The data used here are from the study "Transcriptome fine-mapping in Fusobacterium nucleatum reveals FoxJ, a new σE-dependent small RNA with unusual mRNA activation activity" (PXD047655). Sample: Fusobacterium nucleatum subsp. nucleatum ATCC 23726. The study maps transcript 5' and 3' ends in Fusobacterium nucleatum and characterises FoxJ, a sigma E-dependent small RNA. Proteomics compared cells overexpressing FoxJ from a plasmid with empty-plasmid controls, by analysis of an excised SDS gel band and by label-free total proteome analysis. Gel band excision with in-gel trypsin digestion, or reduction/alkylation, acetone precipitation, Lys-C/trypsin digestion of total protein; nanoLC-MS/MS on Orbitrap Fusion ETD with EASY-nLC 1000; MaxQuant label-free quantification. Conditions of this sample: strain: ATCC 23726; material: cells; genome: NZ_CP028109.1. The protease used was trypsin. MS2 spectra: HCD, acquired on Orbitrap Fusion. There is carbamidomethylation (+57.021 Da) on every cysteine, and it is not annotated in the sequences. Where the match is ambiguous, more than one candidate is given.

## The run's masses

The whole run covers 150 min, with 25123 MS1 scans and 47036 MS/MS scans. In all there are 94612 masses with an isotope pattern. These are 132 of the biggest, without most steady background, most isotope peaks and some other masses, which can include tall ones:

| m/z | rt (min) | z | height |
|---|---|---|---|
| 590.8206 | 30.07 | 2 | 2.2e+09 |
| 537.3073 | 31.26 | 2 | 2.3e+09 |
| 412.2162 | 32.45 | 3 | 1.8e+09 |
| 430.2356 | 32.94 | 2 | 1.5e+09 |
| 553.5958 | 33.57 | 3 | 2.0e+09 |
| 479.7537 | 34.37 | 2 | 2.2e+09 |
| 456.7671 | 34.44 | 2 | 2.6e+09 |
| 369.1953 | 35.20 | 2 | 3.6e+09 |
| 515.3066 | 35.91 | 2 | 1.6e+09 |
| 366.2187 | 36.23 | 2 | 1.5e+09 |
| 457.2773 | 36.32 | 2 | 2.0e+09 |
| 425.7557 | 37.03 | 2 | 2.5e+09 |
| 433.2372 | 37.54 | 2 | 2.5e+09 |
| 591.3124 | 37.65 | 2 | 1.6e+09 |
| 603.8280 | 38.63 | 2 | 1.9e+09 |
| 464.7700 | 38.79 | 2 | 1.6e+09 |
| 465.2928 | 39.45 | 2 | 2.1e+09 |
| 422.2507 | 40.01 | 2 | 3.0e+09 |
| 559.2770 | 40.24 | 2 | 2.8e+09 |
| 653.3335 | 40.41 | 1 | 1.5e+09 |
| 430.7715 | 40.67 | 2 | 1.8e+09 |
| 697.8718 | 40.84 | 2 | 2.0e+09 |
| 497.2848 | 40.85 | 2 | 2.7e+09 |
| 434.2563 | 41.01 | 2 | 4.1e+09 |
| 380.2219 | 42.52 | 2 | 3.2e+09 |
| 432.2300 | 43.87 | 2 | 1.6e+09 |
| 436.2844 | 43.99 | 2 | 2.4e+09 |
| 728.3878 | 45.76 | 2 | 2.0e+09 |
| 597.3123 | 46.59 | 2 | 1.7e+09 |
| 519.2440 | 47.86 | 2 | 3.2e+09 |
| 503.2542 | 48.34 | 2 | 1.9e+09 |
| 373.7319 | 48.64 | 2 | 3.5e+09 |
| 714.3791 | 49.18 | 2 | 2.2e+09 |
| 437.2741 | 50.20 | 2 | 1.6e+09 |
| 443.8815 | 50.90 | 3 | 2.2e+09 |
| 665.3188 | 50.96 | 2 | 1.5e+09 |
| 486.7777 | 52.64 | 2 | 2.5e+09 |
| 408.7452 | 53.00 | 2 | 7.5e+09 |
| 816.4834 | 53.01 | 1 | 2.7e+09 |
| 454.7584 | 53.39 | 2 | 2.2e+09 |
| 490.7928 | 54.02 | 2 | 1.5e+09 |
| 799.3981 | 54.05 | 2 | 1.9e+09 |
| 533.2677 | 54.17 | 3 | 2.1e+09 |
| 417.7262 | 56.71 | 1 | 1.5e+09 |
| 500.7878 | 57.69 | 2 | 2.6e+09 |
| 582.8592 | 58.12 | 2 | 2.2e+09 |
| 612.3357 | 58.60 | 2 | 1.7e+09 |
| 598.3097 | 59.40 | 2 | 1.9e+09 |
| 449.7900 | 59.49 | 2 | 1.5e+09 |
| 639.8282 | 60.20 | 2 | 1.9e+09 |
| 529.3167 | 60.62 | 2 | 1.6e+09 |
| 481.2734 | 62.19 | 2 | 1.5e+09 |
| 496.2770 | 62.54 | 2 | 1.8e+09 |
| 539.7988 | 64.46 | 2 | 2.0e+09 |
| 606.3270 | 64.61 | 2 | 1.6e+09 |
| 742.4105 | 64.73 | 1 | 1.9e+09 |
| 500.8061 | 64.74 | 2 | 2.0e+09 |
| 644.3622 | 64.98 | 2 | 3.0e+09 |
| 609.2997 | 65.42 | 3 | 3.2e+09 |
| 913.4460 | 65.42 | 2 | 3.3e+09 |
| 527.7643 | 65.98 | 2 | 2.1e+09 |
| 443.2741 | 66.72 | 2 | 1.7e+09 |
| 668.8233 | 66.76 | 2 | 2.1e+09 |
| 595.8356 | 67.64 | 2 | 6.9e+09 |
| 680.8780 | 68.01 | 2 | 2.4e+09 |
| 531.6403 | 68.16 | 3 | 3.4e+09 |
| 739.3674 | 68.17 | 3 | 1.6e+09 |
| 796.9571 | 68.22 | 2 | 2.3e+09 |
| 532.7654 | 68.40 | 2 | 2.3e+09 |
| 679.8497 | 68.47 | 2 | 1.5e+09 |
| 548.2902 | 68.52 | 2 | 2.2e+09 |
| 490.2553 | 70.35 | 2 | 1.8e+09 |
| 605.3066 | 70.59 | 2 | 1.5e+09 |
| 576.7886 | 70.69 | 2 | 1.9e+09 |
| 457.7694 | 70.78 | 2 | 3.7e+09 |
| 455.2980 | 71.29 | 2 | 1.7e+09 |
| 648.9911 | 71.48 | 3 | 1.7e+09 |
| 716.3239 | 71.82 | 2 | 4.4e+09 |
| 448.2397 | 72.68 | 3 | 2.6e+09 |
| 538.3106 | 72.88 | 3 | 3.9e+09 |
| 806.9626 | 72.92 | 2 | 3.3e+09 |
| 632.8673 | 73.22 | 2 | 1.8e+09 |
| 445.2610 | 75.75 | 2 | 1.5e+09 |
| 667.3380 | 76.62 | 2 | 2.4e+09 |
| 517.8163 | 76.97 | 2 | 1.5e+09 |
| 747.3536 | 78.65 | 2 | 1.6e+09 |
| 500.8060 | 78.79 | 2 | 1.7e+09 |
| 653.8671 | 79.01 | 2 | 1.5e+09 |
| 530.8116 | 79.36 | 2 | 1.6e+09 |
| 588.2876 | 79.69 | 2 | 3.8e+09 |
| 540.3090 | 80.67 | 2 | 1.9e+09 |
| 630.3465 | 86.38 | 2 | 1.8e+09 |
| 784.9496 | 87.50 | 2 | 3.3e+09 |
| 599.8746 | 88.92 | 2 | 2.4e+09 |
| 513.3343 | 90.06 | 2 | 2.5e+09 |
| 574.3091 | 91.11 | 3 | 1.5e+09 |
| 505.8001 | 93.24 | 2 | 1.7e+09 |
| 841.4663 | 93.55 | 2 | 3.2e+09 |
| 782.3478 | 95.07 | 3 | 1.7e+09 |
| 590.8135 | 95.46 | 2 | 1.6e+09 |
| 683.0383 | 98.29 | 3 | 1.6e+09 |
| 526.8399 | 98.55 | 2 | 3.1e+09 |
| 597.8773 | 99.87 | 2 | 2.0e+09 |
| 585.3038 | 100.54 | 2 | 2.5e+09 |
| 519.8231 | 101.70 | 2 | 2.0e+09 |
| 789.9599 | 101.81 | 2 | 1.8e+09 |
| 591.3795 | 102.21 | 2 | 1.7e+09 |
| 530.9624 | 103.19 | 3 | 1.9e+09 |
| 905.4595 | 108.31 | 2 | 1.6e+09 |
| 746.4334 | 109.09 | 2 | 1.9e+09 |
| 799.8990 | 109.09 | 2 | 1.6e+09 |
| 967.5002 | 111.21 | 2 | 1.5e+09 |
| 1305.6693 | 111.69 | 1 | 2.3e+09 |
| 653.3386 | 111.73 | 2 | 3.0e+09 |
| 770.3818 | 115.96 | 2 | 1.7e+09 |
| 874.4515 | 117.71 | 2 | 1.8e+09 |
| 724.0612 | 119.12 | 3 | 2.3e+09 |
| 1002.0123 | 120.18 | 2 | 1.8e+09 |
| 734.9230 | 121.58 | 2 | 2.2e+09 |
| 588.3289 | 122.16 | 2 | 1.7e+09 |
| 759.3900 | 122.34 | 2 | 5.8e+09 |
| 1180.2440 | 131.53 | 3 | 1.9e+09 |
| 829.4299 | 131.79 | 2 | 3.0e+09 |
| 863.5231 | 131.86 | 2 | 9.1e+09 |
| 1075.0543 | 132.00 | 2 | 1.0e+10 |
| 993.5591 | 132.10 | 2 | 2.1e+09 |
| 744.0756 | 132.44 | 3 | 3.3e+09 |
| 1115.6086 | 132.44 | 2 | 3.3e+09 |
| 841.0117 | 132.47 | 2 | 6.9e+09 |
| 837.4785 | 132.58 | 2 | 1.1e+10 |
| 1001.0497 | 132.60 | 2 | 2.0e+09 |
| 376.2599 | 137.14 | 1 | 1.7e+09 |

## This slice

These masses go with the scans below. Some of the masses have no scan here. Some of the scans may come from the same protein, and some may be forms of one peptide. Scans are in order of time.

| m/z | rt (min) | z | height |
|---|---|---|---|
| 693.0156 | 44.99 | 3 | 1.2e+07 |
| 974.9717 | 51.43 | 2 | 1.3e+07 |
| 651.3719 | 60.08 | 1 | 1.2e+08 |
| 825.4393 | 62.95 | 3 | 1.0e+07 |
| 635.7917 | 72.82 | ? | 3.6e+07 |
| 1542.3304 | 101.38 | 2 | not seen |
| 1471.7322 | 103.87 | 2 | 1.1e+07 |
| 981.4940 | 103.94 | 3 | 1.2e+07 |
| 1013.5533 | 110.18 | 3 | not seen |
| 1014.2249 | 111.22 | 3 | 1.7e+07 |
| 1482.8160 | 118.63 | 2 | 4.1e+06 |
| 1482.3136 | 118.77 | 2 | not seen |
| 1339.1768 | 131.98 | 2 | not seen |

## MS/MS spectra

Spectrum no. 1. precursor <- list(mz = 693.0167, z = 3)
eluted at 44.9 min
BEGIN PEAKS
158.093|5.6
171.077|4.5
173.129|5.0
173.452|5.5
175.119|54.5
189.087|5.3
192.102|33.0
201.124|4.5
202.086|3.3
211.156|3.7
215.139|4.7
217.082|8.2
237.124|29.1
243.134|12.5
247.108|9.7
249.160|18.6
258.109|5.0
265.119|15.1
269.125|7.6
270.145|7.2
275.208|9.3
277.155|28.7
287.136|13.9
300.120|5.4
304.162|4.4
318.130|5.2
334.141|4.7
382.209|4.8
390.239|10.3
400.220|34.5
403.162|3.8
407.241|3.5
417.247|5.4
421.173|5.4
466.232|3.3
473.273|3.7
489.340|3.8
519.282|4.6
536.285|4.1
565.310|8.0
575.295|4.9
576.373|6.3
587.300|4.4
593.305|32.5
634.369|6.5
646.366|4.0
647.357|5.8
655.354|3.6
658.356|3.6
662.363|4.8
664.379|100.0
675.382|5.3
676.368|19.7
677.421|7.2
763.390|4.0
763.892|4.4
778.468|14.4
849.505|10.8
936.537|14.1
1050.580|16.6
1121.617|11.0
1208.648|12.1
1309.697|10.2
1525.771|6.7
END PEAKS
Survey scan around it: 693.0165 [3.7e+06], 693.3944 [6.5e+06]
Fragment matches: 275.208 y2+ +KK, 489.340 y4+ +TI, 576.373 y5+ +S, 677.421 y6+ +T, 778.468 y7+ +T, 849.505 y8+ +A, 936.537 y9+ +S, 1050.580 y10+ +N, 1121.617 y11+ +A, 1208.648 y12+ +S, 1309.697 y13+ +T, 655.354 y13++, 1525.771 y15+ +SE, 763.390 y15++, 265.119 b2+ +YT, 247.108 b2-H2O+, 334.141 b3-H2O+, 421.173 b4-H2O+, 237.124 a2+, 300.120 int SET-H2O, 318.130 int SET, 763.892 y15++ 13C
Suggested sequence: YTSSISETSANSATTSTIKK, 99%

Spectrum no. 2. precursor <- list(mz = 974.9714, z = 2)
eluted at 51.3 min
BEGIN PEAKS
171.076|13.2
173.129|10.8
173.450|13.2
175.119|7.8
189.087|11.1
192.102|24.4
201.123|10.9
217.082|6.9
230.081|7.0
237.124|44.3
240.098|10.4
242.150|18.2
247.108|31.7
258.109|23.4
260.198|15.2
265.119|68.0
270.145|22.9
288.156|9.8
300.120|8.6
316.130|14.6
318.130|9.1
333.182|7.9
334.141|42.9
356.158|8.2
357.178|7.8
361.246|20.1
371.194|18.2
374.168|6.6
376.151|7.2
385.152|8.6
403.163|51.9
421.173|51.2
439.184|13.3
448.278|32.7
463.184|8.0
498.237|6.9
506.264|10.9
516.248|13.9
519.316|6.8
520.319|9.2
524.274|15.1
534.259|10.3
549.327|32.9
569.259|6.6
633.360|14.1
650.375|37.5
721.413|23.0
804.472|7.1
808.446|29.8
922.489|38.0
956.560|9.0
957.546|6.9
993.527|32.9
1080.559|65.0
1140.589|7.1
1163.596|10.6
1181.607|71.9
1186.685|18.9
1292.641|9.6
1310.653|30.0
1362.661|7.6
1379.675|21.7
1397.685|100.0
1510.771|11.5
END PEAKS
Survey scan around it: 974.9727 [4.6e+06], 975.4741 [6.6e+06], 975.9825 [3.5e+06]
Compared with scan 1, this peptide measures about 128.10 Da lighter. Shared peaks include scan 1's b2+. Shifted by that mass: that scan's y4+ to 361.246 (y3+ here), y5+ to 448.278 (y4+ here), y6+ to 549.327 (y5+ here), y7+ to 650.375 (y6+ here), y8+ to 721.413 (y7+ here).
Fragment matches: 260.198 y2+ +IK, 361.246 y3+ +T, 448.278 y4+ +S, 549.327 y5+ +T, 650.375 y6+ +T, 721.413 y7+ +A, 808.446 y8+ +S, 922.489 y9+ +N, 993.527 y10+ +A, 1080.559 y11+ +S, 1181.607 y12+ +T, 1310.653 y13+ +E, 1397.685 y14+ +S, 1510.771 y15+ +I, 265.119 b2+ +YT, 439.184 b4+ +SS, 1163.596 y12-H2O+, 1292.641 y13-H2O+, 1379.675 y14-H2O+, 247.108 b2-H2O+, 334.141 b3-H2O+, 421.173 b4-H2O+, 534.259 b5-H2O+, 237.124 a2+, 171.076 int TS-H2O, 173.129 int SI-CO, 189.087 int TS, 201.123 int SI, 217.082 int SE, 270.145 int SSI-H2O, 288.156 int SSI, 300.120 int SET-H2O, 318.130 int SET, 374.168 int TSAN
Suggested sequence: YTSSISETSANSATTSTIK, 99%

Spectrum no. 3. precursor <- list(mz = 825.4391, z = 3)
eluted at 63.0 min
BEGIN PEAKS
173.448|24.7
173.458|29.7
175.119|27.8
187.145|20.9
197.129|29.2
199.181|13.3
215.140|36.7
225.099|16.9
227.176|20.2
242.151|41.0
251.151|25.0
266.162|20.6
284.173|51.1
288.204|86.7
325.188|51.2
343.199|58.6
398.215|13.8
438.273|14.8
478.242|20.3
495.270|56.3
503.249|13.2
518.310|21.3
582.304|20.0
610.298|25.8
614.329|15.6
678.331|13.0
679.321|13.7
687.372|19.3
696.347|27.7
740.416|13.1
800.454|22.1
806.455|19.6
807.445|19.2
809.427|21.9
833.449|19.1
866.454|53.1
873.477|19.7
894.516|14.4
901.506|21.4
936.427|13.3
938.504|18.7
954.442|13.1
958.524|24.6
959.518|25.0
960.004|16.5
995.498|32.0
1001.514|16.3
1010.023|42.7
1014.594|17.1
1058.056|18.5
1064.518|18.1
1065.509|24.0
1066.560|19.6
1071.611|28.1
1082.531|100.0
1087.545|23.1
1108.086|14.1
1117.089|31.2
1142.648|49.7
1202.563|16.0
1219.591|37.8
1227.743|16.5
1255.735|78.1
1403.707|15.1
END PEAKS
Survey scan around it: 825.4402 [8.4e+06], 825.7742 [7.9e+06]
Fragment matches: nothing assigned
Suggested sequence: not identified

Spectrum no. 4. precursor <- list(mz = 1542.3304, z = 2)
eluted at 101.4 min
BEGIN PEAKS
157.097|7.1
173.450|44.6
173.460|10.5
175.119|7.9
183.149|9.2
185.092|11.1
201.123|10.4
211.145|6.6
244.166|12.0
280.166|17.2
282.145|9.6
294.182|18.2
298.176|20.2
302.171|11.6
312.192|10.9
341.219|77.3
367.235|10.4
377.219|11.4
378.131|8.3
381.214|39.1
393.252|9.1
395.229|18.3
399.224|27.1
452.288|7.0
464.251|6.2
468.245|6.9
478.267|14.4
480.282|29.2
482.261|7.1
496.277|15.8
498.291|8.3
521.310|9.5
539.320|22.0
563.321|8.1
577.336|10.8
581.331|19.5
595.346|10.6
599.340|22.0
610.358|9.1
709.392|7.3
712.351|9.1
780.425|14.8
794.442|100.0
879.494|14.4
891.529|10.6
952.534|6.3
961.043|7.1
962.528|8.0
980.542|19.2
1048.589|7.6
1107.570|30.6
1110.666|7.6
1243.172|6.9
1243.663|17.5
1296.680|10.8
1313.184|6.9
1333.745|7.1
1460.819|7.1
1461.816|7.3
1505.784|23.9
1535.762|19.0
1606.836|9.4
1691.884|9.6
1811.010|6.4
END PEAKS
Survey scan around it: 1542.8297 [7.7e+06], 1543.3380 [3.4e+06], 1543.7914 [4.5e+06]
Fragment matches: 244.166 y2+ +PK, 341.219 y3+ +P, 539.320 y5+ +PT, 610.358 y6+ +A, 794.442 y8+ +PS, 1107.570 y11+ +PTD, 1505.784 y15+, 1606.836 y16+ +T, 1243.172 y25++, 185.092 b2+ +SP, 298.176 b3+ +I, 399.224 b4+ +T, 498.291 b5+ +V, 599.340 b6+ +T, 521.310 y5-H2O+, 280.166 b3-H2O+, 381.214 b4-H2O+, 480.282 b5-H2O+, 581.331 b6-H2O+, 157.097 a2+, 183.149 int PI-CO, 201.123 int TV, 211.145 int PI, 282.145 int PPS, 294.182 int PIT-H2O, 302.171 int TVT, 312.192 int PIT, 395.229 int VTPP, 496.277 int PPSIT, 595.346 int PPSITV, 1243.663 y25++ 13C
Suggested sequence: SPITVTPPSITVNAVTPLSTPTDPSAPTPPK, 90%

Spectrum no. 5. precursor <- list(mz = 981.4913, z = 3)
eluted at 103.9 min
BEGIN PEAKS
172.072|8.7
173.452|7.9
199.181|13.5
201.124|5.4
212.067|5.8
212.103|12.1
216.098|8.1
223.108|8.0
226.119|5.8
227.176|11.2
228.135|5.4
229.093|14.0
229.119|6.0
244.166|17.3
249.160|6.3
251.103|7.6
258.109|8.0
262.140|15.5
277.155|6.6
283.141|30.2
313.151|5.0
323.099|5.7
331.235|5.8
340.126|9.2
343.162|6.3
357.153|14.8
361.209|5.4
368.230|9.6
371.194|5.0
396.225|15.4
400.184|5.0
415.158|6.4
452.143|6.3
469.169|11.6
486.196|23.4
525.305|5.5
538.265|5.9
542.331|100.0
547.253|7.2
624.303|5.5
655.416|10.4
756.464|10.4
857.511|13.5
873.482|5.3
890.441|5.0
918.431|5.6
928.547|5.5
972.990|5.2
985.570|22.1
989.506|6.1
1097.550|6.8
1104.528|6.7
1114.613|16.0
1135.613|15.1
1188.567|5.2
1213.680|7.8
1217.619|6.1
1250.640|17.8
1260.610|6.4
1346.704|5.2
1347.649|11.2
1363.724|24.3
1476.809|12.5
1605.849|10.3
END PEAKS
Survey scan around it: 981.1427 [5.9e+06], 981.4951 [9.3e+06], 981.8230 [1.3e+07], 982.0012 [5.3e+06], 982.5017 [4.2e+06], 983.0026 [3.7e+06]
Fragment matches: 331.235 y3+ +AIK, 542.331 y5+ +PN, 655.416 y6+ +I, 756.464 y7+ +T, 857.511 y8+ +T, 928.547 y9+ +A, 985.570 y10+ +G, 1114.613 y11+ +E, 1213.680 y12+ +V, 172.072 b2+ +GN, 400.184 b4+ +ID, 547.253 b5+ +F, 918.431 b9+, 1188.567 b12+ +GNV, 525.305 y5-NH3+, 890.441 a9+, 228.135 int VGA, 258.109 int EGA, 283.141 int PNA, 343.162 int NID, 396.225 int IPNA
Suggested sequence: GNIDFSQGVGNVGAYSYVEGATTIPNAIK, 99%

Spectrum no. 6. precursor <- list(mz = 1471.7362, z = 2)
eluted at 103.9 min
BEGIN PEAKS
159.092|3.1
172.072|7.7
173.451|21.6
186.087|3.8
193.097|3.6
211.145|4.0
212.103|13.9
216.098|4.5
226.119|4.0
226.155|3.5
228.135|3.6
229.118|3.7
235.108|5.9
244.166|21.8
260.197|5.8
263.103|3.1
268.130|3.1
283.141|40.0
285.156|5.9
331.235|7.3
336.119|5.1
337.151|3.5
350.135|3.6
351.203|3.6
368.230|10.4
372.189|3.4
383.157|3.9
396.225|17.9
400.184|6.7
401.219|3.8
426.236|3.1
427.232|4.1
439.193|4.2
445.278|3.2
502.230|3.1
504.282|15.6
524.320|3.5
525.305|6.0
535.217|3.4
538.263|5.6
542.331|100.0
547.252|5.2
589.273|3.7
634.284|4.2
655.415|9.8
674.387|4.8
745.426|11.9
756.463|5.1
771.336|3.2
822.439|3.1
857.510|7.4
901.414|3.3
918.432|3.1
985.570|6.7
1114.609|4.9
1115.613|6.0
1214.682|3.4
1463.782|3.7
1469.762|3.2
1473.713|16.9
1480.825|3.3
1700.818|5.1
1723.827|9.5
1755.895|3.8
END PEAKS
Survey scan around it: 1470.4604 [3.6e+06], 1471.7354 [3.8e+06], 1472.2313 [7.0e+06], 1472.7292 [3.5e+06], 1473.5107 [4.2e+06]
The same neutral mass as scan 5, in a different charge state and at about the same time. The peaks in common include scan 5's b9+, y3+, y5+, y6+, y7+, y8+, y10+ and y11+.
Fragment matches: 260.197 y2+ +IK, 331.235 y3+ +A, 445.278 y4+ +N, 542.331 y5+ +P, 655.415 y6+ +I, 756.463 y7+ +T, 857.510 y8+ +T, 985.570 y10+ +GA, 1114.609 y11+ +E, 1463.782 y14+ +SYV, 172.072 b2+ +GN, 285.156 b3+ +I, 400.184 b4+ +D, 547.252 b5+ +F, 634.284 b6+ +S, 918.432 b9+ +QGV, 525.305 y5-NH3+, 268.130 b3-NH3+, 383.157 b4-NH3+, 901.414 b9-NH3+, 372.189 a4+, 228.135 int VGA, 283.141 int PNA, 350.135 int DFS, 396.225 int IPNA, 426.236 int TIPN, 1115.613 y11+ 13C
Suggested sequence: GNIDFSQGVGNVGAYSYVEGATTIPNAIK, 98%

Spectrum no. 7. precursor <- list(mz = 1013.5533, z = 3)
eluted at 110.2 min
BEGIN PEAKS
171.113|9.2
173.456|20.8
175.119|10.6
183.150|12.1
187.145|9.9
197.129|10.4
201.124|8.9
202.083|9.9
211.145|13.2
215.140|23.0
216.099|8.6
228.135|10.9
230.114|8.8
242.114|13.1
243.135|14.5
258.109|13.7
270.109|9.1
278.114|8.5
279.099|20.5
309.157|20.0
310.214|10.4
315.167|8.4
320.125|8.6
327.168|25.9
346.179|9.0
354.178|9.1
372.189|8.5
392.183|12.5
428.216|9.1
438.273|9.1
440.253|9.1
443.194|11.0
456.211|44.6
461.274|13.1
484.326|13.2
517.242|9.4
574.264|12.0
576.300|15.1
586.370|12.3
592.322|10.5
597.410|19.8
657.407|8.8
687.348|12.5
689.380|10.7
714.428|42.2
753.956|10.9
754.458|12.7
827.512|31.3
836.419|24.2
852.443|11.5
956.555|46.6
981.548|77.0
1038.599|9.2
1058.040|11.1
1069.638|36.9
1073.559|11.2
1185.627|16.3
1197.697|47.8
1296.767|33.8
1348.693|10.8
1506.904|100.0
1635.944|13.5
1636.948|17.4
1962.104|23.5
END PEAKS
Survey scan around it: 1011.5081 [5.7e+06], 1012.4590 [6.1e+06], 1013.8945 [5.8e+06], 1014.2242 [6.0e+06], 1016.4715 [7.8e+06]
Fragment matches: 586.370 y5+, 657.407 y6+ +A, 714.428 y7+ +G, 827.512 y8+ +L, 956.555 y9+ +E, 1069.638 y10+ +I, 1197.697 y11+ +Q, 1296.767 y12+ +V, 1506.904 y14+ +PI, 753.956 y14++, 1635.944 y15+ +E, 1962.104 y18+ +PTQ, 202.083 b3+ +GGS, 315.167 b4+ +L, 372.189 b5+ +G, 354.178 b5-H2O+, 517.242 b6-H2O+, 574.264 b7-H2O+, 687.348 b8-H2O+, 171.113 int LG, 183.150 int LP-CO, 187.145 int TL-CO, 197.129 int TL-H2O, 201.124 int SL, 211.145 int LP, 215.140 int TL, 216.099 int GAS, 228.135 int VQ, 230.114 int TQ, 243.135 int IE, 258.109 int QE, 278.114 int GYG, 309.157 int PTQ-H2O, 310.214 int PIV, 327.168 int PTQ, 438.273 int PIVQ, 440.253 int LPTQ, 456.211 int PTQE, 754.458 y14++ 13C, 1636.948 y15+ 13C
Suggested sequence: GGSLGYGIASTLPTQEPIVQIELGASVRPK, 90%

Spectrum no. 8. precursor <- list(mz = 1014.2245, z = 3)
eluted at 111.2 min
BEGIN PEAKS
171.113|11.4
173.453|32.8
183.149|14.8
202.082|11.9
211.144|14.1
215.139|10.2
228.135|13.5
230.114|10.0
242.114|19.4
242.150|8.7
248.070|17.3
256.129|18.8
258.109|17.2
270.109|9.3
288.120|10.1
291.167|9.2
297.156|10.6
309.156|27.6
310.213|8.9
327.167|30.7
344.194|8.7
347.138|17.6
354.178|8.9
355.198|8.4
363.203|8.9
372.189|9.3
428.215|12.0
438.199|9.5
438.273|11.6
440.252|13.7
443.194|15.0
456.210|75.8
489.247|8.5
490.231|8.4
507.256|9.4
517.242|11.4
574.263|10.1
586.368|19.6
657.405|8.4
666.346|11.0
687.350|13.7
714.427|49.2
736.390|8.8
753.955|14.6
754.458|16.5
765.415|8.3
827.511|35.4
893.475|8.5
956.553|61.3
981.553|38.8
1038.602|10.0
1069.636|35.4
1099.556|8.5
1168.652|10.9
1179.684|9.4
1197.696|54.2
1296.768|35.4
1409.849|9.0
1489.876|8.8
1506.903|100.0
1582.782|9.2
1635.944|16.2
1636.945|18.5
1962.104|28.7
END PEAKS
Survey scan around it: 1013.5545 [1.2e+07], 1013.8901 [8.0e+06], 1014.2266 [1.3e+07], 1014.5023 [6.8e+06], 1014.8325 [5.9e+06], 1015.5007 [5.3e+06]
Fragment matches: 586.368 y5+, 657.405 y6+ +A, 714.427 y7+ +G, 827.511 y8+ +L, 956.553 y9+ +E, 1069.636 y10+ +I, 1197.696 y11+ +Q, 1296.768 y12+ +V, 1409.849 y13+ +I, 1506.903 y14+ +P, 753.955 y14++, 1635.944 y15+ +E, 1962.104 y18+ +PTQ, 981.553 y18++, 202.082 b3+ +GGS, 372.189 b5+ +LG, 1179.684 y11-H2O+, 1489.876 y14-NH3+, 297.156 b4-H2O+, 354.178 b5-H2O+, 517.242 b6-H2O+, 574.263 b7-H2O+, 687.350 b8-H2O+, 344.194 a5+, 171.113 int LG, 183.149 int LP-CO, 211.144 int LP, 215.139 int TL, 228.135 int VQ, 230.114 int TQ, 242.150 int QI, 258.109 int QE, 309.156 int PTQ-H2O, 310.213 int PIV, 327.167 int PTQ, 438.273 int PIVQ, 440.252 int LPTQ, 456.210 int PTQE, 666.346 int PTQEPI, 754.458 y14++ 13C, 1636.945 y15+ 13C
Suggested sequence: GGSLGYGIASTLPTQEPIVQIELGASVRPK at M+2, 90%

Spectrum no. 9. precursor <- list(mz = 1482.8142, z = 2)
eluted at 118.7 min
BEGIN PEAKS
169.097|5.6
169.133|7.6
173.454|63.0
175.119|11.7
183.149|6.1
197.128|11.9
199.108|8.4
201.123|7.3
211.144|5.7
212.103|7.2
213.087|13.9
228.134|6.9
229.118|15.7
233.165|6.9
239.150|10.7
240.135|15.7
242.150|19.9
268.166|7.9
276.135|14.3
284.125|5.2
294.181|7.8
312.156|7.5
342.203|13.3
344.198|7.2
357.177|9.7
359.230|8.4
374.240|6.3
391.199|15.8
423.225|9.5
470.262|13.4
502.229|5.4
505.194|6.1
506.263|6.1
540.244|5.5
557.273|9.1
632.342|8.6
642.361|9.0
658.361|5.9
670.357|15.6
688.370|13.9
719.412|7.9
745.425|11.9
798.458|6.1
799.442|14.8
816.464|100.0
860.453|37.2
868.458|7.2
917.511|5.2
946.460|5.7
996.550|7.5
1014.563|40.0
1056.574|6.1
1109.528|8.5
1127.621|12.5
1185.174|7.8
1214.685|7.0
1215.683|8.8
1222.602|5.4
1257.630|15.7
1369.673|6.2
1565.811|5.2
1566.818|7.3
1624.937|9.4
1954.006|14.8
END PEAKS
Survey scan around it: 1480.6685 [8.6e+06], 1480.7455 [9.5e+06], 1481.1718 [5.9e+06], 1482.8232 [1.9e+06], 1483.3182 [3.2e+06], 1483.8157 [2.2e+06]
Fragment matches: 374.240 y3+ +NIK, 719.412 y6+ +PTF, 816.464 y7+ +P, 917.511 y8+ +T, 1014.563 y9+ +P, 1214.685 y11+ +SL, 1624.937 y15+, 229.118 b2+ +ID, 342.203 b3+ +I, 470.262 b4+ +Q, 745.425 b6+ +KF, 860.453 b7+ +D, 1056.574 b9+ +PV, 1127.621 b10+ +A, 798.458 y7-H2O+, 799.442 y7-NH3+, 996.550 y9-H2O+, 201.123 a2+, 169.097 int AP, 169.133 int PV-CO, 183.149 int PI-CO, 197.128 int PV, 199.108 int PT, 211.144 int PI, 213.087 int DP, 228.134 int NI, 242.150 int IQ, 268.166 int PVA, 284.125 int APD, 312.156 int DPV, 357.177 int DIQ, 391.199 int KFD, 423.225 int PDPI, 557.273 int PPTFN, 670.357 int PPTFNI, 1215.683 y11+ 13C
Suggested sequence: IDIQKFDPVAPDPITVSLPTPPTFNIK at M+1, 99%

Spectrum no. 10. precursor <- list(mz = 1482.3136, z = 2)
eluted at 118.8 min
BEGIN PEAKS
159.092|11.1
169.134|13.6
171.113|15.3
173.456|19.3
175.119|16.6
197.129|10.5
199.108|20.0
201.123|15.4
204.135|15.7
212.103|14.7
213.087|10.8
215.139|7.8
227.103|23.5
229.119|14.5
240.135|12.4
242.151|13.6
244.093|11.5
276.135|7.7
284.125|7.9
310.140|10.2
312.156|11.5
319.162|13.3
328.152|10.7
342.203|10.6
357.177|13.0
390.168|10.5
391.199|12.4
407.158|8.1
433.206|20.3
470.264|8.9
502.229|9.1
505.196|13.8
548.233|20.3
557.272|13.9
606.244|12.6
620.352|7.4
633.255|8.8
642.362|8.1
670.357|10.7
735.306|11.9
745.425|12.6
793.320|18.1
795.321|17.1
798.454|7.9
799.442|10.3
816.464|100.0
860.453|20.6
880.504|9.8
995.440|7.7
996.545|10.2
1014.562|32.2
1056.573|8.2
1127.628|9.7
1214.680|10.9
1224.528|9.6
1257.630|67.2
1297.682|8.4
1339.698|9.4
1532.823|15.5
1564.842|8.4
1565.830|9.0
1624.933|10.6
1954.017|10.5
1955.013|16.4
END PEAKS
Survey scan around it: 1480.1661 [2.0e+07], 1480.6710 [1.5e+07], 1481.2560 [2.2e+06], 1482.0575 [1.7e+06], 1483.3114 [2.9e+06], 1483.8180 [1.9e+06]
Fragment matches: 816.464 y7+, 1014.562 y9+ +PT, 1214.680 y11+ +SL, 1624.933 y15+, 229.119 b2+ +ID, 342.203 b3+ +I, 470.264 b4+ +Q, 745.425 b6+ +KF, 860.453 b7+ +D, 1056.573 b9+ +PV, 1339.698 b12+ +APD, 798.454 y7-H2O+, 799.442 y7-NH3+, 996.545 y9-H2O+, 201.123 a2+, 284.125 int APD, 310.140 int PDP, 312.156 int DPV, 357.177 int DIQ, 391.199 int KFD, 557.272 int PPTFN, 670.357 int PPTFNI
Suggested sequence: IDIQKFDPVAPDPITVSLPTPPTFNIK, 90%

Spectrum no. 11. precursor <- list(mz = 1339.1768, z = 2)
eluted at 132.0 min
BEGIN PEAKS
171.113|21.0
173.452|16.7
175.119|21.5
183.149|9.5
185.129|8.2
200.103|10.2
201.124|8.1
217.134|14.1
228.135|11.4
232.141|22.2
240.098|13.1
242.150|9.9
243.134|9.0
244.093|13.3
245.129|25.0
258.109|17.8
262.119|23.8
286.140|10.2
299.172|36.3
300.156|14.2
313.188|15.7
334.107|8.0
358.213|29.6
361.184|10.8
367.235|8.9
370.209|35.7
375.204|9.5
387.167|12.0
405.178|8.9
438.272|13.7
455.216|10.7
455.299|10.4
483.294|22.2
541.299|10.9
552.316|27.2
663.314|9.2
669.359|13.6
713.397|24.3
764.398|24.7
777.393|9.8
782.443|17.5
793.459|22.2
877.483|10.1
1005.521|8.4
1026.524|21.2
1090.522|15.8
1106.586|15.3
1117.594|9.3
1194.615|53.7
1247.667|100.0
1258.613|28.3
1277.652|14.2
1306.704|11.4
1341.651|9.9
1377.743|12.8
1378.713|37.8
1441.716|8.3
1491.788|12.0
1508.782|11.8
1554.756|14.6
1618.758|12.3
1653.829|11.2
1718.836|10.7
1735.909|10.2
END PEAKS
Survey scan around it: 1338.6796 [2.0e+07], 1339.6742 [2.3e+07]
Fragment matches: 175.119 y1+ +R, 552.316 y4+ +YTI, 764.398 y6+ +PD, 877.483 y7+ +L, 1106.586 y9+ +TQ, 1306.704 y11+ +SI, 1377.743 y12+ +A, 1508.782 y13+ +M, 262.119 b2+ +FN, 375.204 b3+ +I
Suggested sequence: FNIYSGSLTWMASITQLPDYTIR, 99%

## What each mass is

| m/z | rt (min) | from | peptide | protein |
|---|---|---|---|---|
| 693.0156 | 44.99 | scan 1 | YTSSISETSANSATTSTIKK | Autotransporter domain-containing protein (A0ABN5J2N5) |
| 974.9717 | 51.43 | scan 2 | YTSSISETSANSATTSTIK | Autotransporter domain-containing protein (A0ABN5J2N5) |
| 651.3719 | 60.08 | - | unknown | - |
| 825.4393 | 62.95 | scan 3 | unknown | - |
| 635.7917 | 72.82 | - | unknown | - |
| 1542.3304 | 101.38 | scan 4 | SPITVTPPSITVNAVTPLSTPTDPSAPTPPK | Autotransporter domain-containing protein (A0ABN5J2N5) |
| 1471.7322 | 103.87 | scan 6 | GNIDFSQGVGNVGAYSYVEGATTIPNAIK | a variant or close relative of Autotransporter domain-containing protein (A0ABN5J2N5) |
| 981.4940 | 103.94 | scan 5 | GNIDFSQGVGNVGAYSYVEGATTIPNAIK | a variant or close relative of Autotransporter domain-containing protein (A0ABN5J2N5) |
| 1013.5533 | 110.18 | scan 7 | GGSLGYGIASTLPTQEPIVQIELGASVRPK | Autotransporter domain-containing protein (A0ABN5J2N5) |
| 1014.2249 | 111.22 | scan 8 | GGSLGYGIASTLPTQEPIVQIELGASVRPK at M+2 | Autotransporter domain-containing protein (A0ABN5J2N5) |
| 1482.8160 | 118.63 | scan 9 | IDIQKFDPVAPDPITVSLPTPPTFNIK at M+1 | Autotransporter domain-containing protein (A0ABN5J2N5) |
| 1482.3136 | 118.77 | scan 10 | IDIQKFDPVAPDPITVSLPTPPTFNIK | Autotransporter domain-containing protein (A0ABN5J2N5) |
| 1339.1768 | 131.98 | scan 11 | FNIYSGSLTWMASITQLPDYTIR | a variant or close relative of Autotransporter domain-containing protein (A0ABN5J2N5) |

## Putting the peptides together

- Scans 1, 2, 4, 5, 6, 7, 8, 9, 10 and 11: 7 peptides of Autotransporter domain-containing protein (C7Y58_02630, A0ABN5J2N5) or of its close relatives.